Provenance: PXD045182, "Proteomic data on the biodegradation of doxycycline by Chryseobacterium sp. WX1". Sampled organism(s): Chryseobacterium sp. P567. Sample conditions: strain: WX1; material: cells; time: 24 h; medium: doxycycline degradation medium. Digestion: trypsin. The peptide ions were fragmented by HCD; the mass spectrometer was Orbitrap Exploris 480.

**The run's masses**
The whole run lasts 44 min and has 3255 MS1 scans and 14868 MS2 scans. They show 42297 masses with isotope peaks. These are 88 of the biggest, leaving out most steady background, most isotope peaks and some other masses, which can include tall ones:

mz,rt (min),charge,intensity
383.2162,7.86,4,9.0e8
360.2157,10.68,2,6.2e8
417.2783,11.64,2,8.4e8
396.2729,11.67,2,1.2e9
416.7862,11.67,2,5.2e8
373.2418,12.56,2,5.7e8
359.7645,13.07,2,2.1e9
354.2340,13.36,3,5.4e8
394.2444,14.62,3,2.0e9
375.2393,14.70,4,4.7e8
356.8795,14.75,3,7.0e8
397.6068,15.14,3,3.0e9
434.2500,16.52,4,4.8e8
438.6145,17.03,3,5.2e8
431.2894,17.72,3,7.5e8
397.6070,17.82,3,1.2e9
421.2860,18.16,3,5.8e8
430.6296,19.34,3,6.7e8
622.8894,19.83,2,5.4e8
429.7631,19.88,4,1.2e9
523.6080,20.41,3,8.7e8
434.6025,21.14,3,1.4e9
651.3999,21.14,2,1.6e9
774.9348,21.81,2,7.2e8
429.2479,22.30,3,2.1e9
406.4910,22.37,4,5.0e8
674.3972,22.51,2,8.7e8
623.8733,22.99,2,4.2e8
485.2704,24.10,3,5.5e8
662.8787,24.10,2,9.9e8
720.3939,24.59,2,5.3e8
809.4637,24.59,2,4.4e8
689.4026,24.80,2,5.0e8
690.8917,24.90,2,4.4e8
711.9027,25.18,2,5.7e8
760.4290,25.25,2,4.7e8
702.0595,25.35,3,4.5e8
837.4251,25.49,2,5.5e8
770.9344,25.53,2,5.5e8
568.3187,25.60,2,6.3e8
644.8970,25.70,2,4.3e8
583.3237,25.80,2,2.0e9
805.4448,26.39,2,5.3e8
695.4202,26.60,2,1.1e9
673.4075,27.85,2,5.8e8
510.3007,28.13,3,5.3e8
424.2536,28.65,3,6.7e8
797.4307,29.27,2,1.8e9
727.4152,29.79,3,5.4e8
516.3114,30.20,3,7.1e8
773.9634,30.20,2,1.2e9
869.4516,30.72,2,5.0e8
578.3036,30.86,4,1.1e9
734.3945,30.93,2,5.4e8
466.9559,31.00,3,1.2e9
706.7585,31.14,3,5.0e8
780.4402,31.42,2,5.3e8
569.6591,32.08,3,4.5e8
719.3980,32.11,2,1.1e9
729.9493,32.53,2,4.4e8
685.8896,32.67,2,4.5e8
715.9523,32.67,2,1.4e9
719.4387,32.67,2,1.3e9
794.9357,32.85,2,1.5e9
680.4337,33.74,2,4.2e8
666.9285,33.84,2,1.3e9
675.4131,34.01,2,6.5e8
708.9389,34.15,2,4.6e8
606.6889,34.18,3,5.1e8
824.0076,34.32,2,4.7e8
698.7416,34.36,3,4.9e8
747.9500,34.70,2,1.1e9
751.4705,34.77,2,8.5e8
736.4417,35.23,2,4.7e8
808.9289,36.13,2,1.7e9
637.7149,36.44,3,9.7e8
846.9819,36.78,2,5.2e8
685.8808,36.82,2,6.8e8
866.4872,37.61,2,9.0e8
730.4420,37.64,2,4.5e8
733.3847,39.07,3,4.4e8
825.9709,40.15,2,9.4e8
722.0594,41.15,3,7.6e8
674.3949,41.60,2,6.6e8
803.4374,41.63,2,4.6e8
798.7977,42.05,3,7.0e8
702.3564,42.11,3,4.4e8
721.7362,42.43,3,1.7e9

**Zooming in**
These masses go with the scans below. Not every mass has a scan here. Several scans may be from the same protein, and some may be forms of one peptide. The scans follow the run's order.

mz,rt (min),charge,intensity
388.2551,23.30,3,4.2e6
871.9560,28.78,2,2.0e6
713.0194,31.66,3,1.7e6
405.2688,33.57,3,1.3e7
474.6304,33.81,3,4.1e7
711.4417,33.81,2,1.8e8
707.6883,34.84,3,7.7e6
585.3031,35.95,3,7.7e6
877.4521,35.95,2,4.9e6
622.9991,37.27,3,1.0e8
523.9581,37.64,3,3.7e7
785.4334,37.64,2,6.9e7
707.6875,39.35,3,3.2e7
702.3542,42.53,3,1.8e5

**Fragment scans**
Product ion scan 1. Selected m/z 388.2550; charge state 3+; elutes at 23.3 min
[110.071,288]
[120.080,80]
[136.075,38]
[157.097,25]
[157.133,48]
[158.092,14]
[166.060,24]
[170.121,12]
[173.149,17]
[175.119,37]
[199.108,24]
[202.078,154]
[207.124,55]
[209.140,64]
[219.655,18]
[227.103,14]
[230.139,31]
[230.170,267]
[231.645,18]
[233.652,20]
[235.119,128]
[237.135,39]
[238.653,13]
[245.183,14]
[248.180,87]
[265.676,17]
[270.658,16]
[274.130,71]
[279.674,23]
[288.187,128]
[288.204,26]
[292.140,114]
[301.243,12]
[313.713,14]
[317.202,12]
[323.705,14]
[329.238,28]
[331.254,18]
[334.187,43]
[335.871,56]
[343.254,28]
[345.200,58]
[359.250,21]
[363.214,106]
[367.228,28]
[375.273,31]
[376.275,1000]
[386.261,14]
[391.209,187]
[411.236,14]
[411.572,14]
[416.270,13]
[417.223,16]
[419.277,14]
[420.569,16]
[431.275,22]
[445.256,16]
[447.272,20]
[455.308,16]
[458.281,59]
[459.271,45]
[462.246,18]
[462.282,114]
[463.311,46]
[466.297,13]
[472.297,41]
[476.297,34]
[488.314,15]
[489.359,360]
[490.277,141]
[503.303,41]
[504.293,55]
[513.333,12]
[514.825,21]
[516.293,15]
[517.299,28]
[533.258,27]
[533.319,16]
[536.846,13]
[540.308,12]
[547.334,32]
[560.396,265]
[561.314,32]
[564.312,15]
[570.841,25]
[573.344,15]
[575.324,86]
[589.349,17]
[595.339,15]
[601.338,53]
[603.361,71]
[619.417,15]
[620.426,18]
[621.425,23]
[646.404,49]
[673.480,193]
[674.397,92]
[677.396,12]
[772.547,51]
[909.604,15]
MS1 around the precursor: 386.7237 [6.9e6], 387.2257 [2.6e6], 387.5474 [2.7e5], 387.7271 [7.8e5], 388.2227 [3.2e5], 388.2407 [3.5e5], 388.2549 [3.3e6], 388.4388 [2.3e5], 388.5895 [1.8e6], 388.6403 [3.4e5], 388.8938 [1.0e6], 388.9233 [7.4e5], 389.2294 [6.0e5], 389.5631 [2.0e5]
Suggested sequence: VGPHIVALK[TMT6plex]
Estimated confidence: almost certain
Annotation: 376.275 -> y1 +K[TMT6plex]; 489.359 -> y2 +L; 245.183 -> y2 2+; 560.396 -> y3 +A; 772.547 -> y5 +IV; 909.604 -> y6 +H; 455.308 -> y6 2+; 157.097 -> b2 +VG; 391.209 -> b4 +PH; 504.293 -> b5 +I; 603.361 -> b6 +V; 674.397 -> b7 +A; 359.250 -> y1-NH3; 363.214 -> a4; 476.297 -> a5; 646.404 -> a7; 207.124 -> internal PH-CO; 235.119 -> internal PH; 292.140 -> internal GPH; 447.272 -> internal PHIV; 110.071 -> imm. H; 230.170 -> tag ion

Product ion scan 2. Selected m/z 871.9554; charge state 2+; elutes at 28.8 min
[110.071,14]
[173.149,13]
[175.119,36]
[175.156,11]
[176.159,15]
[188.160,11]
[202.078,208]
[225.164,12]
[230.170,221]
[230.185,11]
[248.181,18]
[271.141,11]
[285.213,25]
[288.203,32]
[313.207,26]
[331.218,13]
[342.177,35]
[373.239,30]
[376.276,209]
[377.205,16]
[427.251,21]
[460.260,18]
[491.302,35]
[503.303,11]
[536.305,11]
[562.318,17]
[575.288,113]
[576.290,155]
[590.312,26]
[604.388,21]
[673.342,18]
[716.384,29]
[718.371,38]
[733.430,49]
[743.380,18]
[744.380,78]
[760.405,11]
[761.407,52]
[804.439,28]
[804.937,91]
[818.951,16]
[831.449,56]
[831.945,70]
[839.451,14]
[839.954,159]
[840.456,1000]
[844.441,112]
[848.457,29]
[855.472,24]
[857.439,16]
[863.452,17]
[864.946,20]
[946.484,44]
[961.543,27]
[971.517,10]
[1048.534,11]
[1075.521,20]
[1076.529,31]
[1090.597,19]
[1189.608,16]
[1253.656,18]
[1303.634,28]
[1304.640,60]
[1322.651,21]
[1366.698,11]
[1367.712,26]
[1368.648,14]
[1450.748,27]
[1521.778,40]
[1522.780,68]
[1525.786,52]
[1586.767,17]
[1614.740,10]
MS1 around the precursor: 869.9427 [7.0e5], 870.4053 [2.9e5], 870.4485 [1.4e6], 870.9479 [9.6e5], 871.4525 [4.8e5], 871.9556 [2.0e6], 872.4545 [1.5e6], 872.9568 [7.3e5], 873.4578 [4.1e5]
Suggested sequence: [TMT6plex]-M[Oxidation]NYQLDEIDK[TMT6plex]
Estimated confidence: highly likely
Annotation: 376.276 -> y1 +K[TMT6plex]; 491.302 -> y2 +D; 604.388 -> y3 +I; 733.430 -> y4 +E; 848.457 -> y5 +D; 961.543 -> y6 +L; 1366.698 -> y9 +NYQ; 377.205 -> b1 +[TMT6plex]-M[Oxidation]; 427.251 -> b2-CH4SO; 590.312 -> b3-CH4SO; 718.371 -> b4-CH4SO; 946.484 -> b6-CH4SO; 1075.521 -> b7-CH4SO; 1303.634 -> b9-CH4SO; 839.954 -> precursor-CH4SO 2+; 230.170 -> tag ion

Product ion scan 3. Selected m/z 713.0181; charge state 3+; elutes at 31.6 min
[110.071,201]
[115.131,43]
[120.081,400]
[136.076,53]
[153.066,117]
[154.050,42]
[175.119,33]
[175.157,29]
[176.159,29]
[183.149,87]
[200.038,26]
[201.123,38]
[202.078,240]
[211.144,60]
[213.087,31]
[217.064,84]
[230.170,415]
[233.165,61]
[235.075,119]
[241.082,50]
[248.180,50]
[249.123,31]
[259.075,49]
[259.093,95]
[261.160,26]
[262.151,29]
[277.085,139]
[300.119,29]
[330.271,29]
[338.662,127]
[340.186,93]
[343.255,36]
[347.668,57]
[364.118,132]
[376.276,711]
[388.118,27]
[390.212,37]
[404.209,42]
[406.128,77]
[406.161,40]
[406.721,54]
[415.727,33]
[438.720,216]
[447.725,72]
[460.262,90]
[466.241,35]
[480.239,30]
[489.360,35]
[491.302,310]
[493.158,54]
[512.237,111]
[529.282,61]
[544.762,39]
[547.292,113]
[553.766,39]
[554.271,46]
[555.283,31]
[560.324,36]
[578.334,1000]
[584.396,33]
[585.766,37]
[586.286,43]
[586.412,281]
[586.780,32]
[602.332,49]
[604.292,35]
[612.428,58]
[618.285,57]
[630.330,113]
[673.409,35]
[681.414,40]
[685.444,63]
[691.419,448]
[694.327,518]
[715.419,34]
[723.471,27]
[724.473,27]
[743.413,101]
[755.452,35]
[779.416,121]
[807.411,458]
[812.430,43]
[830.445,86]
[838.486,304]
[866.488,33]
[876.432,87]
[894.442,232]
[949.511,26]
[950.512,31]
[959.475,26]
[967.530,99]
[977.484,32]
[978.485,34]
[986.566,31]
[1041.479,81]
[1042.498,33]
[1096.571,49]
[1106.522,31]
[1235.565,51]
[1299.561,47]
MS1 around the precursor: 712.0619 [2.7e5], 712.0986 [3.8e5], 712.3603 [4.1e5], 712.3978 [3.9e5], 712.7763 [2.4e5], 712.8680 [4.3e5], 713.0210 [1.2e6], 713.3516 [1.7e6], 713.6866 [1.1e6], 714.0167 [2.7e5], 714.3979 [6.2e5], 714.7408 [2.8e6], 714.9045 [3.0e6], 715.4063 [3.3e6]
Suggested sequence: [TMT6plex]-TESM[Oxidation]ISM[Oxidation]EEFLSDK[TMT6plex]
Estimated confidence: almost certain
Annotation: 376.276 -> y1 +K[TMT6plex]; 491.302 -> y2 +D; 578.334 -> y3 +S; 691.419 -> y4 +L; 838.486 -> y5 +F; 967.530 -> y6 +E; 1096.571 -> y7 +E; 460.262 -> b2 +[TMT6plex]-TE; 547.292 -> b3 +S; 694.327 -> b4 +M[Oxidation]; 807.411 -> b5 +I; 894.442 -> b6 +S; 1041.479 -> b7 +M[Oxidation]; 1299.561 -> b9 +EE; 560.324 -> y3-H2O; 673.409 -> y4-H2O; 949.511 -> y6-H2O; 529.282 -> b3-H2O; 630.330 -> b4-CH4SO; 743.413 -> b5-CH4SO; 830.445 -> b6-CH4SO; 876.432 -> b6-H2O; 977.484 -> b7-CH4SO; 1106.522 -> b8-CH4SO; 1235.565 -> b9-CH4SO; 779.416 -> a5; 201.123 -> internal IS; 217.064 -> internal SM[Oxidation]-H2O; 233.165 -> internal FL-CO; 235.075 -> internal SM[Oxidation]; 241.082 -> internal EE-H2O; 259.075 -> internal M[Oxidation]E-H2O; 259.093 -> internal EE; 261.160 -> internal FL; 277.085 -> internal M[Oxidation]E; 364.118 -> internal ESM[Oxidation]; 388.118 -> internal M[Oxidation]EE-H2O; 406.128 -> internal M[Oxidation]EE; 406.161 -> internal EEF; 493.158 -> internal SM[Oxidation]EE; 120.081 -> imm. F; 230.170 -> tag ion; 978.485 -> b7-CH4SO 13C

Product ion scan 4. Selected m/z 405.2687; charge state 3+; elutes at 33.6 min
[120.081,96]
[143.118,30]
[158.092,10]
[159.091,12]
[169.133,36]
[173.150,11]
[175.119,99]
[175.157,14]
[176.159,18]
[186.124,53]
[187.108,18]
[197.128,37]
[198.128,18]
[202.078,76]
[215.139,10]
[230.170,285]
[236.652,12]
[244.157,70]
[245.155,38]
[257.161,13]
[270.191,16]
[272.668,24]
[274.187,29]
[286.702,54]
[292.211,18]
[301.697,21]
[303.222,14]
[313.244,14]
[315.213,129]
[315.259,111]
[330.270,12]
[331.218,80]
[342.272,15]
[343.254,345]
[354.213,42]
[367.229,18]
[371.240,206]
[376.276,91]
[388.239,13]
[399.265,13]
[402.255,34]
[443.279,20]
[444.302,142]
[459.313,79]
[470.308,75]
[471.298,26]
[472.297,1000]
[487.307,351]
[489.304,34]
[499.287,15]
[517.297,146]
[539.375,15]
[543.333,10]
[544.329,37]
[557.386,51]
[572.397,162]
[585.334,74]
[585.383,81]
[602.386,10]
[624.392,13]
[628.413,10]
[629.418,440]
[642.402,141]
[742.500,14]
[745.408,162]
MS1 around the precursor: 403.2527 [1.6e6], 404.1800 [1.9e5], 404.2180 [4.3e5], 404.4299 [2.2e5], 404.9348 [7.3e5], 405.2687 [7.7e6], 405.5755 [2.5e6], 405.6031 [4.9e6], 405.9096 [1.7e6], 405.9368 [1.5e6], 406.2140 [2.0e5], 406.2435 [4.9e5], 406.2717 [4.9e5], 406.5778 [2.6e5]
Suggested sequence: [TMT6plex]-IEIGLT[Dehydrated]K[TMT6plex]
Estimated confidence: highly likely
Annotation: 376.276 -> y1 +K[TMT6plex]; 459.313 -> y2 +T[Dehydrated]; 572.397 -> y3 +L; 286.702 -> y3 2+; 629.418 -> y4 +G; 315.213 -> y4 2+; 742.500 -> y5 +I; 343.254 -> b1 +[TMT6plex]-I; 472.297 -> b2 +E; 585.383 -> b3 +I; 642.402 -> b4 +G; 624.392 -> b4-H2O; 315.259 -> a1; 444.302 -> a2; 557.386 -> a3; 399.265 -> precursor-H2O 3+; 169.133 -> internal LT[Dehydrated]-CO; 197.128 -> internal LT[Dehydrated]; 230.170 -> tag ion

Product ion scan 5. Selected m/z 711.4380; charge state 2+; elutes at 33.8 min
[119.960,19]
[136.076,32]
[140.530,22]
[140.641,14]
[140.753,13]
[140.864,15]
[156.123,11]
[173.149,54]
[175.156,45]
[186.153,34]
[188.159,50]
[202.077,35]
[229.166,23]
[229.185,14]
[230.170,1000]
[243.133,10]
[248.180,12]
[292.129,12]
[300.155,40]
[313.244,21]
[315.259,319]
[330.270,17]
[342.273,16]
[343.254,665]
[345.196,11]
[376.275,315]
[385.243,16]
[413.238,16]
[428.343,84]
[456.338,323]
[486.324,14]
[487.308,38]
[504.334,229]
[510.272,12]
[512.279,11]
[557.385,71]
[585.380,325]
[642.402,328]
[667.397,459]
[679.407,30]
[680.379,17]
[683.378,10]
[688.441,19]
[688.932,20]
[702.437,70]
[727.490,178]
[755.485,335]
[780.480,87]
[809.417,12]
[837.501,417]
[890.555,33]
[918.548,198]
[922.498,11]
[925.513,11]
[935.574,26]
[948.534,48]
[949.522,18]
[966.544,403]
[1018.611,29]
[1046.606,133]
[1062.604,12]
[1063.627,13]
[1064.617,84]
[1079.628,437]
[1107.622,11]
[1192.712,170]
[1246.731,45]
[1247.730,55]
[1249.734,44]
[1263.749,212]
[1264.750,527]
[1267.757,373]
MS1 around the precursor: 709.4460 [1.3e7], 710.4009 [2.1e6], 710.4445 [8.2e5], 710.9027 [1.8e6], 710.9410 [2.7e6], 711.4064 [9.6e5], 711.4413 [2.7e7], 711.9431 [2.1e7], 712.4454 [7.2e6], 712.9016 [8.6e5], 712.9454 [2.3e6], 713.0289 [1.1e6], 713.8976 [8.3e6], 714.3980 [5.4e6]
Suggested sequence: [TMT6plex]-LIEGIYQK[TMT6plex]
Estimated confidence: highly likely
Annotation: 376.275 -> y1 +K[TMT6plex]; 504.334 -> y2 +Q; 667.397 -> y3 +Y; 780.480 -> y4 +I; 837.501 -> y5 +G; 966.544 -> y6 +E; 1079.628 -> y7 +I; 343.254 -> b1 +[TMT6plex]-L; 456.338 -> b2 +I; 585.380 -> b3 +E; 642.402 -> b4 +G; 755.485 -> b5 +I; 918.548 -> b6 +Y; 1046.606 -> b7 +Q; 486.324 -> y2-H2O; 487.308 -> y2-NH3; 948.534 -> y6-H2O; 949.522 -> y6-NH3; 1062.604 -> y7-NH3; 315.259 -> a1; 428.343 -> a2; 557.385 -> a3; 727.490 -> a5; 890.555 -> a6; 1018.611 -> a7; 702.437 -> precursor-H2O 2+; 243.133 -> internal IE; 292.129 -> internal YQ; 300.155 -> internal IEG; 413.238 -> internal IEGI; 136.076 -> imm. Y; 230.170 -> tag ion

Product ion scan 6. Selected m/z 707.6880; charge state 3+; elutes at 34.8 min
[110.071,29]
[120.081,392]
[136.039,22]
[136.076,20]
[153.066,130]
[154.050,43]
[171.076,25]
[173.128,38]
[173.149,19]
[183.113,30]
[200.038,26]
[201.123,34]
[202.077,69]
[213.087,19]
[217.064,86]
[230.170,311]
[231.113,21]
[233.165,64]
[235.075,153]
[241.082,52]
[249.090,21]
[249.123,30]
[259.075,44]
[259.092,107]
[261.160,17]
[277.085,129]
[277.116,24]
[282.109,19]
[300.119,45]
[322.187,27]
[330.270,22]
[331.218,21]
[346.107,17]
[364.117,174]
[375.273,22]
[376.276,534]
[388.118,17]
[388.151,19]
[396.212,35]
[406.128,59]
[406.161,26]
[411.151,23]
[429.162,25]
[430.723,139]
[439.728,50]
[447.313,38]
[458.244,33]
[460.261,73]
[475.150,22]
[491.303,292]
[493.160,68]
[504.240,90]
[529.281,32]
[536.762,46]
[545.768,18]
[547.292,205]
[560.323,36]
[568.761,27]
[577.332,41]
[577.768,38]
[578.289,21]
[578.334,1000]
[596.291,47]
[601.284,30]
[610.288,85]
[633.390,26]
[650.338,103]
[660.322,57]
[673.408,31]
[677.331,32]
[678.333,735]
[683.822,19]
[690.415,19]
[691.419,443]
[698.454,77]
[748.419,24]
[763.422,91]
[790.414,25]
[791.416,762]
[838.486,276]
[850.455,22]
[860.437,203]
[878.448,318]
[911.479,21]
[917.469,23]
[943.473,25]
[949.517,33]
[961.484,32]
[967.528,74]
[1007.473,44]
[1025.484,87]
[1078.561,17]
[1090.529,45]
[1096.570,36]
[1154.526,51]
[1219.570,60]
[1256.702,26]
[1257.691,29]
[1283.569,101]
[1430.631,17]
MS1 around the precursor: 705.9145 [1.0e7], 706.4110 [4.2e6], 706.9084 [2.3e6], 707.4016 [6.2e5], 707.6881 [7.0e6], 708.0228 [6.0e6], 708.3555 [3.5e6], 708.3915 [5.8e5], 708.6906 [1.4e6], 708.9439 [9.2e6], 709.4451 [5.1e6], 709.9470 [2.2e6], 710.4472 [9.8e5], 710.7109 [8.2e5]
Compared with scan 3, this peptide measures about 15.99 Da lighter. The peaks in common include that scan's b3, y1, y2, y3, y4, y5, y6 and y7. Shifted by that mass: scan 3's b4 to 678.333, b5 to 791.416, b6 to 878.448, b7 to 1025.484, b9 to 1283.569.
Suggested sequence: [TMT6plex]-TESMISM[Oxidation]EEFLSDK[TMT6plex]
Estimated confidence: almost certain
Annotation: 376.276 -> y1 +K[TMT6plex]; 491.303 -> y2 +D; 578.334 -> y3 +S; 691.419 -> y4 +L; 838.486 -> y5 +F; 967.528 -> y6 +E; 1096.570 -> y7 +E; 331.218 -> b1 +[TMT6plex]-T; 460.261 -> b2 +E; 547.292 -> b3 +S; 678.333 -> b4 +M; 791.416 -> b5 +I; 878.448 -> b6 +S; 1025.484 -> b7 +M[Oxidation]; 1154.526 -> b8 +E; 1283.569 -> b9 +E; 1430.631 -> b10 +F; 560.323 -> y3-H2O; 673.408 -> y4-H2O; 949.517 -> y6-H2O; 1078.561 -> y7-H2O; 529.281 -> b3-H2O; 660.322 -> b4-H2O; 860.437 -> b6-H2O; 961.484 -> b7-CH4SO; 1007.473 -> b7-H2O; 1090.529 -> b8-CH4SO; 1219.570 -> b9-CH4SO; 650.338 -> a4; 763.422 -> a5; 850.455 -> a6; 173.128 -> internal IS-CO; 183.113 -> internal IS-H2O; 201.123 -> internal IS; 217.064 -> internal SM[Oxidation]-H2O; 233.165 -> internal FL-CO; 235.075 -> internal SM[Oxidation]; 241.082 -> internal EE-H2O; 249.090 -> internal M[Oxidation]E-CO; 249.123 -> internal EF-CO; 259.075 -> internal M[Oxidation]E-H2O; 259.092 -> internal EE; 261.160 -> internal FL; 277.085 -> internal M[Oxidation]E; 277.116 -> internal EF; 346.107 -> internal SM[Oxidation]E-H2O; 364.117 -> internal SM[Oxidation]E; 388.118 -> internal M[Oxidation]EE-H2O; 388.151 -> internal EEF-H2O; 406.128 -> internal M[Oxidation]EE; 406.161 -> internal EEF; 493.160 -> internal SM[Oxidation]EE; 120.081 -> imm. F; 230.170 -> tag ion

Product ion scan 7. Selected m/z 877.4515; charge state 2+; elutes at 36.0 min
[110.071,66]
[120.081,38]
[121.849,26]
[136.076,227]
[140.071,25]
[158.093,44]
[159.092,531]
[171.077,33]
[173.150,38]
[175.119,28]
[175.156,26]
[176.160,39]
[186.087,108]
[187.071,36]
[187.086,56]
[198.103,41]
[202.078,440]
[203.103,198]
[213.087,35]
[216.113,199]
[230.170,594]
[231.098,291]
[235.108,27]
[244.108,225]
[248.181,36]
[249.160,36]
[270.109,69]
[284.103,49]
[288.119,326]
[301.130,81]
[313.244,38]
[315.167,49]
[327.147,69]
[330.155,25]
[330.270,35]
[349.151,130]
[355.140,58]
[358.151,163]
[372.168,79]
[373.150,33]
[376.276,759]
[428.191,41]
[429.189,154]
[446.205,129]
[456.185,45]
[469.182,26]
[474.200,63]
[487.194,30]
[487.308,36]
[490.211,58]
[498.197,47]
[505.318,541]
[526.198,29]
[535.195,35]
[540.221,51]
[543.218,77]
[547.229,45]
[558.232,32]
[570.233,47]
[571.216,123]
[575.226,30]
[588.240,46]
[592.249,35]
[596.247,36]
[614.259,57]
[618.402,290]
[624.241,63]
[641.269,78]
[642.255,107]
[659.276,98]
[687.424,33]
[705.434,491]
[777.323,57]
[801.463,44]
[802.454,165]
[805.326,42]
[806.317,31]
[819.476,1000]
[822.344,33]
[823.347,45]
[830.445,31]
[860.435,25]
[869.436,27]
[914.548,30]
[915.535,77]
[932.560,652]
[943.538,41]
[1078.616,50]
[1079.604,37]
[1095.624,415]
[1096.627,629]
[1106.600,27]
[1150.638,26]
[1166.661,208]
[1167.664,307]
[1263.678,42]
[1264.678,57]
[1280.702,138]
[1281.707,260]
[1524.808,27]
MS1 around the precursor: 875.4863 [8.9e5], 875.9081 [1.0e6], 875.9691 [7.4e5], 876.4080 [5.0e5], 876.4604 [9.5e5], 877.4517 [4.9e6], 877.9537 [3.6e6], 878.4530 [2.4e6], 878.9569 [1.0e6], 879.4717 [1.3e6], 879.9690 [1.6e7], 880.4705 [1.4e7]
Suggested sequence: TEGWNAYINSLEK[TMT6plex]
Estimated confidence: almost certain
Annotation: 376.276 -> y1 +K[TMT6plex]; 505.318 -> y2 +E; 618.402 -> y3 +L; 705.434 -> y4 +S; 819.476 -> y5 +N; 932.560 -> y6 +I; 1095.624 -> y7 +Y; 1166.661 -> y8 +A; 1280.702 -> y9 +N; 231.098 -> b2 +TE; 288.119 -> b3 +G; 474.200 -> b4 +W; 588.240 -> b5 +N; 659.276 -> b6 +A; 822.344 -> b7 +Y; 487.308 -> y2-H2O; 687.424 -> y4-H2O; 801.463 -> y5-H2O; 802.454 -> y5-NH3; 914.548 -> y6-H2O; 915.535 -> y6-NH3; 1263.678 -> y9-NH3; 213.087 -> b2-H2O; 270.109 -> b3-H2O; 456.185 -> b4-H2O; 570.233 -> b5-H2O; 571.216 -> b5-NH3; 641.269 -> b6-H2O; 642.255 -> b6-NH3; 203.103 -> a2; 446.205 -> a4; 158.093 -> internal NA-CO; 186.087 -> internal NA; 187.071 -> internal EG; 216.113 -> internal GW-CO; 235.108 -> internal AY; 244.108 -> internal GW; 301.130 -> internal WN; 315.167 -> internal INS; 349.151 -> internal NAY; 355.140 -> internal EGW-H2O; 358.151 -> internal GWN; 372.168 -> internal WNA; 373.150 -> internal EGW; 429.189 -> internal GWNA; 487.194 -> internal EGWN; 136.076 -> imm. Y; 159.092 -> imm. W; 230.170 -> tag ion; 1264.678 -> y9-NH3 13C

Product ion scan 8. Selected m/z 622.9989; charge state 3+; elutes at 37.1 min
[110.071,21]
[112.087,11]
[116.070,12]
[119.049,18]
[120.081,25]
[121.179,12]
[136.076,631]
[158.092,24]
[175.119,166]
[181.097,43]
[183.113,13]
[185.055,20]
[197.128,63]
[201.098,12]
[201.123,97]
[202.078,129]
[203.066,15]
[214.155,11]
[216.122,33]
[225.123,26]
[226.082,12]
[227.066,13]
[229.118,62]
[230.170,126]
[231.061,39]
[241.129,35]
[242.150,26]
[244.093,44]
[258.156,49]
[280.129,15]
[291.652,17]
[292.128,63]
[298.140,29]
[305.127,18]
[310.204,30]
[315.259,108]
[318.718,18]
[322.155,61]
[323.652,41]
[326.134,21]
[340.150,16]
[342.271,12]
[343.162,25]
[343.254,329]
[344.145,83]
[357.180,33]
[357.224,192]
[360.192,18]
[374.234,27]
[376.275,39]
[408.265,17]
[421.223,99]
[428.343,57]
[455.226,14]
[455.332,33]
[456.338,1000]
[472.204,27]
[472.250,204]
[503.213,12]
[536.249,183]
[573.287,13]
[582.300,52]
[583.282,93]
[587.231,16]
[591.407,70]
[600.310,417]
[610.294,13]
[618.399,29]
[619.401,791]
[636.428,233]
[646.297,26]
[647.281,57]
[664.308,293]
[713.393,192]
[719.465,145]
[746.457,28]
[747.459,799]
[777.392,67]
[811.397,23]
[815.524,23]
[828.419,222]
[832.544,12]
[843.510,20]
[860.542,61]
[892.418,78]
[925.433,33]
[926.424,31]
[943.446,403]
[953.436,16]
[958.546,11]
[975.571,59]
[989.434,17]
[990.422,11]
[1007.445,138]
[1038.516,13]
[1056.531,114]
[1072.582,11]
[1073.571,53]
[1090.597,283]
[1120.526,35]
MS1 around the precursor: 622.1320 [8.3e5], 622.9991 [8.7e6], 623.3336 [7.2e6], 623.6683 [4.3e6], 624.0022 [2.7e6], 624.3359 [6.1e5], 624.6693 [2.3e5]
Suggested sequence: [TMT6plex]-IIYQIDDIQDVM[Oxidation]R
Estimated confidence: almost certain
Annotation: 175.119 -> y1 +R; 322.155 -> y2 +M[Oxidation]; 421.223 -> y3 +V; 536.249 -> y4 +D; 664.308 -> y5 +Q; 777.392 -> y6 +I; 892.418 -> y7 +D; 1007.445 -> y8 +D; 1120.526 -> y9 +I; 343.254 -> b1 +[TMT6plex]-I; 456.338 -> b2 +I; 619.401 -> b3 +Y; 747.459 -> b4 +Q; 860.542 -> b5 +I; 975.571 -> b6 +D; 1090.597 -> b7 +D; 158.092 -> y1-NH3; 258.156 -> y2-CH4SO; 305.127 -> y2-NH3; 357.224 -> y3-CH4SO; 472.250 -> y4-CH4SO; 600.310 -> y5-CH4SO; 646.297 -> y5-H2O; 647.281 -> y5-NH3; 323.652 -> y5-H2O 2+; 713.393 -> y6-CH4SO; 828.419 -> y7-CH4SO; 943.446 -> y8-CH4SO; 989.434 -> y8-H2O; 990.422 -> y8-NH3; 1056.531 -> y9-CH4SO; 843.510 -> b5-NH3; 958.546 -> b6-NH3; 1072.582 -> b7-H2O; 1073.571 -> b7-NH3; 315.259 -> a1; 428.343 -> a2; 591.407 -> a3; 719.465 -> a4; 832.544 -> a5; 201.123 -> internal ID-CO; 203.066 -> internal DD-CO; 214.155 -> internal QI-CO; 229.118 -> internal ID; 231.061 -> internal DD; 242.150 -> internal QI; 244.093 -> internal QD; 292.128 -> internal YQ; 343.162 -> internal QDV; 344.145 -> internal IDD; 472.204 -> internal QIDD; 112.087 -> imm. R-NH3; 136.076 -> imm. Y; 230.170 -> tag ion

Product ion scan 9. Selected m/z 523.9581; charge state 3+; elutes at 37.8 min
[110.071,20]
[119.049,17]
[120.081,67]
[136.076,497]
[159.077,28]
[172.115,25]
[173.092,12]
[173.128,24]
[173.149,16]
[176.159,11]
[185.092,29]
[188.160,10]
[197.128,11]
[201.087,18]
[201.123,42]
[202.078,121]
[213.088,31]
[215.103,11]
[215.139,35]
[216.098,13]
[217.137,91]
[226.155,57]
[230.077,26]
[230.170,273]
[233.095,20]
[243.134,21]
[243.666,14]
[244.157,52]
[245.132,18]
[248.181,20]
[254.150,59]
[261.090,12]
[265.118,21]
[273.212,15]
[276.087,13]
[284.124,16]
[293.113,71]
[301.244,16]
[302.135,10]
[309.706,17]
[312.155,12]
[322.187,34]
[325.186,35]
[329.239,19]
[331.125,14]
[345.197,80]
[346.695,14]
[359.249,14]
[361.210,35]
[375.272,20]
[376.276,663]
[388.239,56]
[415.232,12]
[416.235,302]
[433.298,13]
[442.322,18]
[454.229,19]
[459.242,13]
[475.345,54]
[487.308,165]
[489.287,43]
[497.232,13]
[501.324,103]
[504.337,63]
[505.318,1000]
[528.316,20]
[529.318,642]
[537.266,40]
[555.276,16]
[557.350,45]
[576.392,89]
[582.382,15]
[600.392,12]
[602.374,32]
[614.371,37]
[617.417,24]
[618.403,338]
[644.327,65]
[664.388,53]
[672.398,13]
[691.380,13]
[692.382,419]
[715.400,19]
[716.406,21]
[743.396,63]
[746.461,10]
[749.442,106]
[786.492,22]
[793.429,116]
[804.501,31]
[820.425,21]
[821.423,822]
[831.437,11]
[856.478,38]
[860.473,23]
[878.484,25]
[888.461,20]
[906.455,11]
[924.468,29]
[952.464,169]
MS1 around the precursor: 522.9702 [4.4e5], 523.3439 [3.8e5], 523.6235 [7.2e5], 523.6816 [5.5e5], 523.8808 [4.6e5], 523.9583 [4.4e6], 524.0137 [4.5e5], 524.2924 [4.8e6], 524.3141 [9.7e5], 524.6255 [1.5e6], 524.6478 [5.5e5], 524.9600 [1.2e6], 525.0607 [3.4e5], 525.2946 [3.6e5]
Suggested sequence: [TMT6plex]-DAIYEMIEK[TMT6plex]
Estimated confidence: almost certain
Annotation: 376.276 -> y1 +K[TMT6plex]; 505.318 -> y2 +E; 618.403 -> y3 +I; 309.706 -> y3 2+; 749.442 -> y4 +M; 878.484 -> y5 +E; 345.197 -> b1 +[TMT6plex]-D; 416.235 -> b2 +A; 529.318 -> b3 +I; 692.382 -> b4 +Y; 821.423 -> b5 +E; 952.464 -> b6 +M; 359.249 -> y1-NH3; 487.308 -> y2-H2O; 244.157 -> y2-H2O 2+; 600.392 -> y3-H2O; 860.473 -> y5-H2O; 388.239 -> a2; 501.324 -> a3; 664.388 -> a4; 793.429 -> a5; 924.468 -> a6; 215.139 -> internal IE-CO; 217.137 -> internal MI-CO; 233.095 -> internal EM-CO; 243.134 -> internal IE; 245.132 -> internal MI; 261.090 -> internal EM; 265.118 -> internal YE-CO; 293.113 -> internal YE; 136.076 -> imm. Y; 230.170 -> tag ion

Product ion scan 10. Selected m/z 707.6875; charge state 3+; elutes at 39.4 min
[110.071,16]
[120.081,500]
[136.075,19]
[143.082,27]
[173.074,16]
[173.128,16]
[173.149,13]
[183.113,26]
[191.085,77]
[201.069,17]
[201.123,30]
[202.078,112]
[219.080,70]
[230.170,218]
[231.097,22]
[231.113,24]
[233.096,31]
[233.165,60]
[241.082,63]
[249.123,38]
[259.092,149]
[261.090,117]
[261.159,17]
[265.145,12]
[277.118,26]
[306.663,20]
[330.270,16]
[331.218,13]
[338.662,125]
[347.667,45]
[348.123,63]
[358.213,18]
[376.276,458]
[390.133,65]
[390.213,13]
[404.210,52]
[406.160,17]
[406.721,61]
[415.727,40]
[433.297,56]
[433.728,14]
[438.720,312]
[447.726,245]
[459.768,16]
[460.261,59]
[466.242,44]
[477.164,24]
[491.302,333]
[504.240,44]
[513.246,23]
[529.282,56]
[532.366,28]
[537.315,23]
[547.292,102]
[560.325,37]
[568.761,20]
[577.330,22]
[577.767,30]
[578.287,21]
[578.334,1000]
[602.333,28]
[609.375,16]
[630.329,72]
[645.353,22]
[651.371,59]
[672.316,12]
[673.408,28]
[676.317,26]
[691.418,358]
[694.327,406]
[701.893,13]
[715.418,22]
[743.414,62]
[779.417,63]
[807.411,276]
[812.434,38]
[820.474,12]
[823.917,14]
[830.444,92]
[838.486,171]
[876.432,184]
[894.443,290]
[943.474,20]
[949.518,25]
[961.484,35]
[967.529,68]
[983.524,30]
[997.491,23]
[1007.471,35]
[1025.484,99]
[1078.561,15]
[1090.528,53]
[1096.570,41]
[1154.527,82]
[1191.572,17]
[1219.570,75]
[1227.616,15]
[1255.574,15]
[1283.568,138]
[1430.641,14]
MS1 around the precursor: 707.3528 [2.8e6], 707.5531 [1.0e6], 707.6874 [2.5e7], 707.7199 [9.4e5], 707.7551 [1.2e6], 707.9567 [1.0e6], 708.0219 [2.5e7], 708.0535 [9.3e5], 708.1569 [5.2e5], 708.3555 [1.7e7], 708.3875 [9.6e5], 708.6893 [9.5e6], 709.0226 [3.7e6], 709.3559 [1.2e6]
The same precursor as scan 6, but 5 min later. A modification may sit on another residue here, which would move the fragments between the two sites. Recurring here: that scan's b10, y1, y2, y3, y4, y5, y6 and y7.
Suggested sequence: [TMT6plex]-TESM[Oxidation]ISMEEFLSDK[TMT6plex]
Estimated confidence: almost certain
Annotation: 376.276 -> y1 +K[TMT6plex]; 491.302 -> y2 +D; 578.334 -> y3 +S; 691.418 -> y4 +L; 838.486 -> y5 +F; 967.529 -> y6 +E; 1096.570 -> y7 +E; 1227.616 -> y8 +M; 331.218 -> b1 +[TMT6plex]-T; 460.261 -> b2 +E; 547.292 -> b3 +S; 694.327 -> b4 +M[Oxidation]; 807.411 -> b5 +I; 894.443 -> b6 +S; 1025.484 -> b7 +M; 1154.527 -> b8 +E; 1283.568 -> b9 +E; 1430.641 -> b10 +F; 560.325 -> y3-H2O; 673.408 -> y4-H2O; 820.474 -> y5-H2O; 949.518 -> y6-H2O; 1078.561 -> y7-H2O; 529.282 -> b3-H2O; 630.329 -> b4-CH4SO; 676.317 -> b4-H2O; 743.414 -> b5-CH4SO; 830.444 -> b6-CH4SO; 876.432 -> b6-H2O; 961.484 -> b7-CH4SO; 1007.471 -> b7-H2O; 1090.528 -> b8-CH4SO; 1219.570 -> b9-CH4SO; 779.417 -> a5; 997.491 -> a7; 1255.574 -> a9; 173.128 -> internal IS-CO; 183.113 -> internal IS-H2O; 191.085 -> internal SM-CO; 201.069 -> internal SM-H2O; 201.123 -> internal IS; 219.080 -> internal SM; 231.097 -> internal EE-CO; 233.096 -> internal ME-CO; 233.165 -> internal FL-CO; 241.082 -> internal EE-H2O; 249.123 -> internal EF-CO; 259.092 -> internal EE; 261.090 -> internal ME; 261.159 -> internal FL; 277.118 -> internal EF; 348.123 -> internal SME; 390.133 -> internal MEE; 406.160 -> internal EEF; 477.164 -> internal SMEE; 120.081 -> imm. F; 230.170 -> tag ion

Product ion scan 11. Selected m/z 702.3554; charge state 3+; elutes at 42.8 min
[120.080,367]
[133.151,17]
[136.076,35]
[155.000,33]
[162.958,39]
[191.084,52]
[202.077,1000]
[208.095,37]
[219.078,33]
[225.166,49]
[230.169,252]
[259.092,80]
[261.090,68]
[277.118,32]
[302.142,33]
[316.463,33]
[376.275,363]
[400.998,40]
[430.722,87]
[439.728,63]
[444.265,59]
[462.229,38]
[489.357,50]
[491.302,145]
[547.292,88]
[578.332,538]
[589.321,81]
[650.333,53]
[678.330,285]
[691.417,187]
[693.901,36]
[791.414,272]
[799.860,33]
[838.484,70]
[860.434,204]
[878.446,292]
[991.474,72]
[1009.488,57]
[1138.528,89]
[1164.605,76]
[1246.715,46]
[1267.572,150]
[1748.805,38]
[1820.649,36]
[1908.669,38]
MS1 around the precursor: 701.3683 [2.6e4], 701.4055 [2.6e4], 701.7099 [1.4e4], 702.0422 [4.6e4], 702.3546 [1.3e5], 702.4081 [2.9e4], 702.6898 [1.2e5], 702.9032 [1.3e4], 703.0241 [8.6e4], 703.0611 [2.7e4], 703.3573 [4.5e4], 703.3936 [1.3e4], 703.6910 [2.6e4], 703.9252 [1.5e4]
Against scan 10, the neutral mass is about 16.00 Da lighter. The peaks in common include scan 10's b3, y1, y2, y3, y4 and y5. Shifted by that mass: scan 10's b4 to 678.330, b5 to 791.414, b6 to 878.446, b7 to 1009.488, b8 to 1138.528.
Suggested sequence: [TMT6plex]-TESMISMEEFLSDK[TMT6plex]
Estimated confidence: almost certain
Annotation: 376.275 -> y1 +K[TMT6plex]; 491.302 -> y2 +D; 578.332 -> y3 +S; 691.417 -> y4 +L; 838.484 -> y5 +F; 547.292 -> b3 +[TMT6plex]-TES; 678.330 -> b4 +M; 791.414 -> b5 +I; 878.446 -> b6 +S; 1009.488 -> b7 +M; 1138.528 -> b8 +E; 1267.572 -> b9 +E; 860.434 -> b6-H2O; 991.474 -> b7-H2O; 650.333 -> a4; 191.084 -> internal SM-CO; 219.078 -> internal SM; 259.092 -> internal EE; 261.090 -> internal ME; 277.118 -> internal EF; 120.080 -> imm. F; 230.169 -> tag ion

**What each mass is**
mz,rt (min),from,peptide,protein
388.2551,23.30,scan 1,VGPHIVALK[TMT6plex],a variant or close relative of pyrE
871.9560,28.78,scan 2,[TMT6plex]-M[Oxidation]NYQLDEIDK[TMT6plex],AsnC family transcriptional regulator (A0A411DQ01)
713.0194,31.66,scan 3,[TMT6plex]-TESM[Oxidation]ISM[Oxidation]EEFLSDK[TMT6plex],AsnC family transcriptional regulator (A0A411DQ01)
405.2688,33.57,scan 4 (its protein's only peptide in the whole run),[TMT6plex]-IEIGLT[Dehydrated]K[TMT6plex],TerD family protein (A0A1Z3W430) (rests on one peptide)
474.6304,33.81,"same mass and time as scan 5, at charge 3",[TMT6plex]-LIEGIYQK[TMT6plex],pyrE
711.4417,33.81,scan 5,[TMT6plex]-LIEGIYQK[TMT6plex],pyrE
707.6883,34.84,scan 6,[TMT6plex]-TESMISM[Oxidation]EEFLSDK[TMT6plex],AsnC family transcriptional regulator (A0A411DQ01)
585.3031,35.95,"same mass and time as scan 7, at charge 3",TEGWNAYINSLEK[TMT6plex],pyrE
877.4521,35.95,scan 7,TEGWNAYINSLEK[TMT6plex],pyrE
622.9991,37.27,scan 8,[TMT6plex]-IIYQIDDIQDVM[Oxidation]R,AsnC family transcriptional regulator (A0A411DQ01)
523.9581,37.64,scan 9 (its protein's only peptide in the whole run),[TMT6plex]-DAIYEMIEK[TMT6plex],Nicotinamidase (A0AAD0YTS8) (rests on one peptide)
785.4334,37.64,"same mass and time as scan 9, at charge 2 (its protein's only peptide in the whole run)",[TMT6plex]-DAIYEMIEK[TMT6plex],Nicotinamidase (A0AAD0YTS8) (rests on one peptide)
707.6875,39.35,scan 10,[TMT6plex]-TESM[Oxidation]ISMEEFLSDK[TMT6plex],AsnC family transcriptional regulator (A0A411DQ01)
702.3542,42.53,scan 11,[TMT6plex]-TESMISMEEFLSDK[TMT6plex],AsnC family transcriptional regulator (A0A411DQ01)

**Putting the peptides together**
- Scans 1, 5 and 7: 3 peptides of Orotate phosphoribosyltransferase (pyrE, A0A411DKJ6, Chryseobacterium indologenes) or of its close relatives.
- Scans 2, 3, 6, 8, 10 and 11: 3 peptides of AsnC family transcriptional regulator (EU348_15220, A0A411DQ01, Chryseobacterium indologenes). These scans cover residues 1-10 and 121-147 of its 156 residues.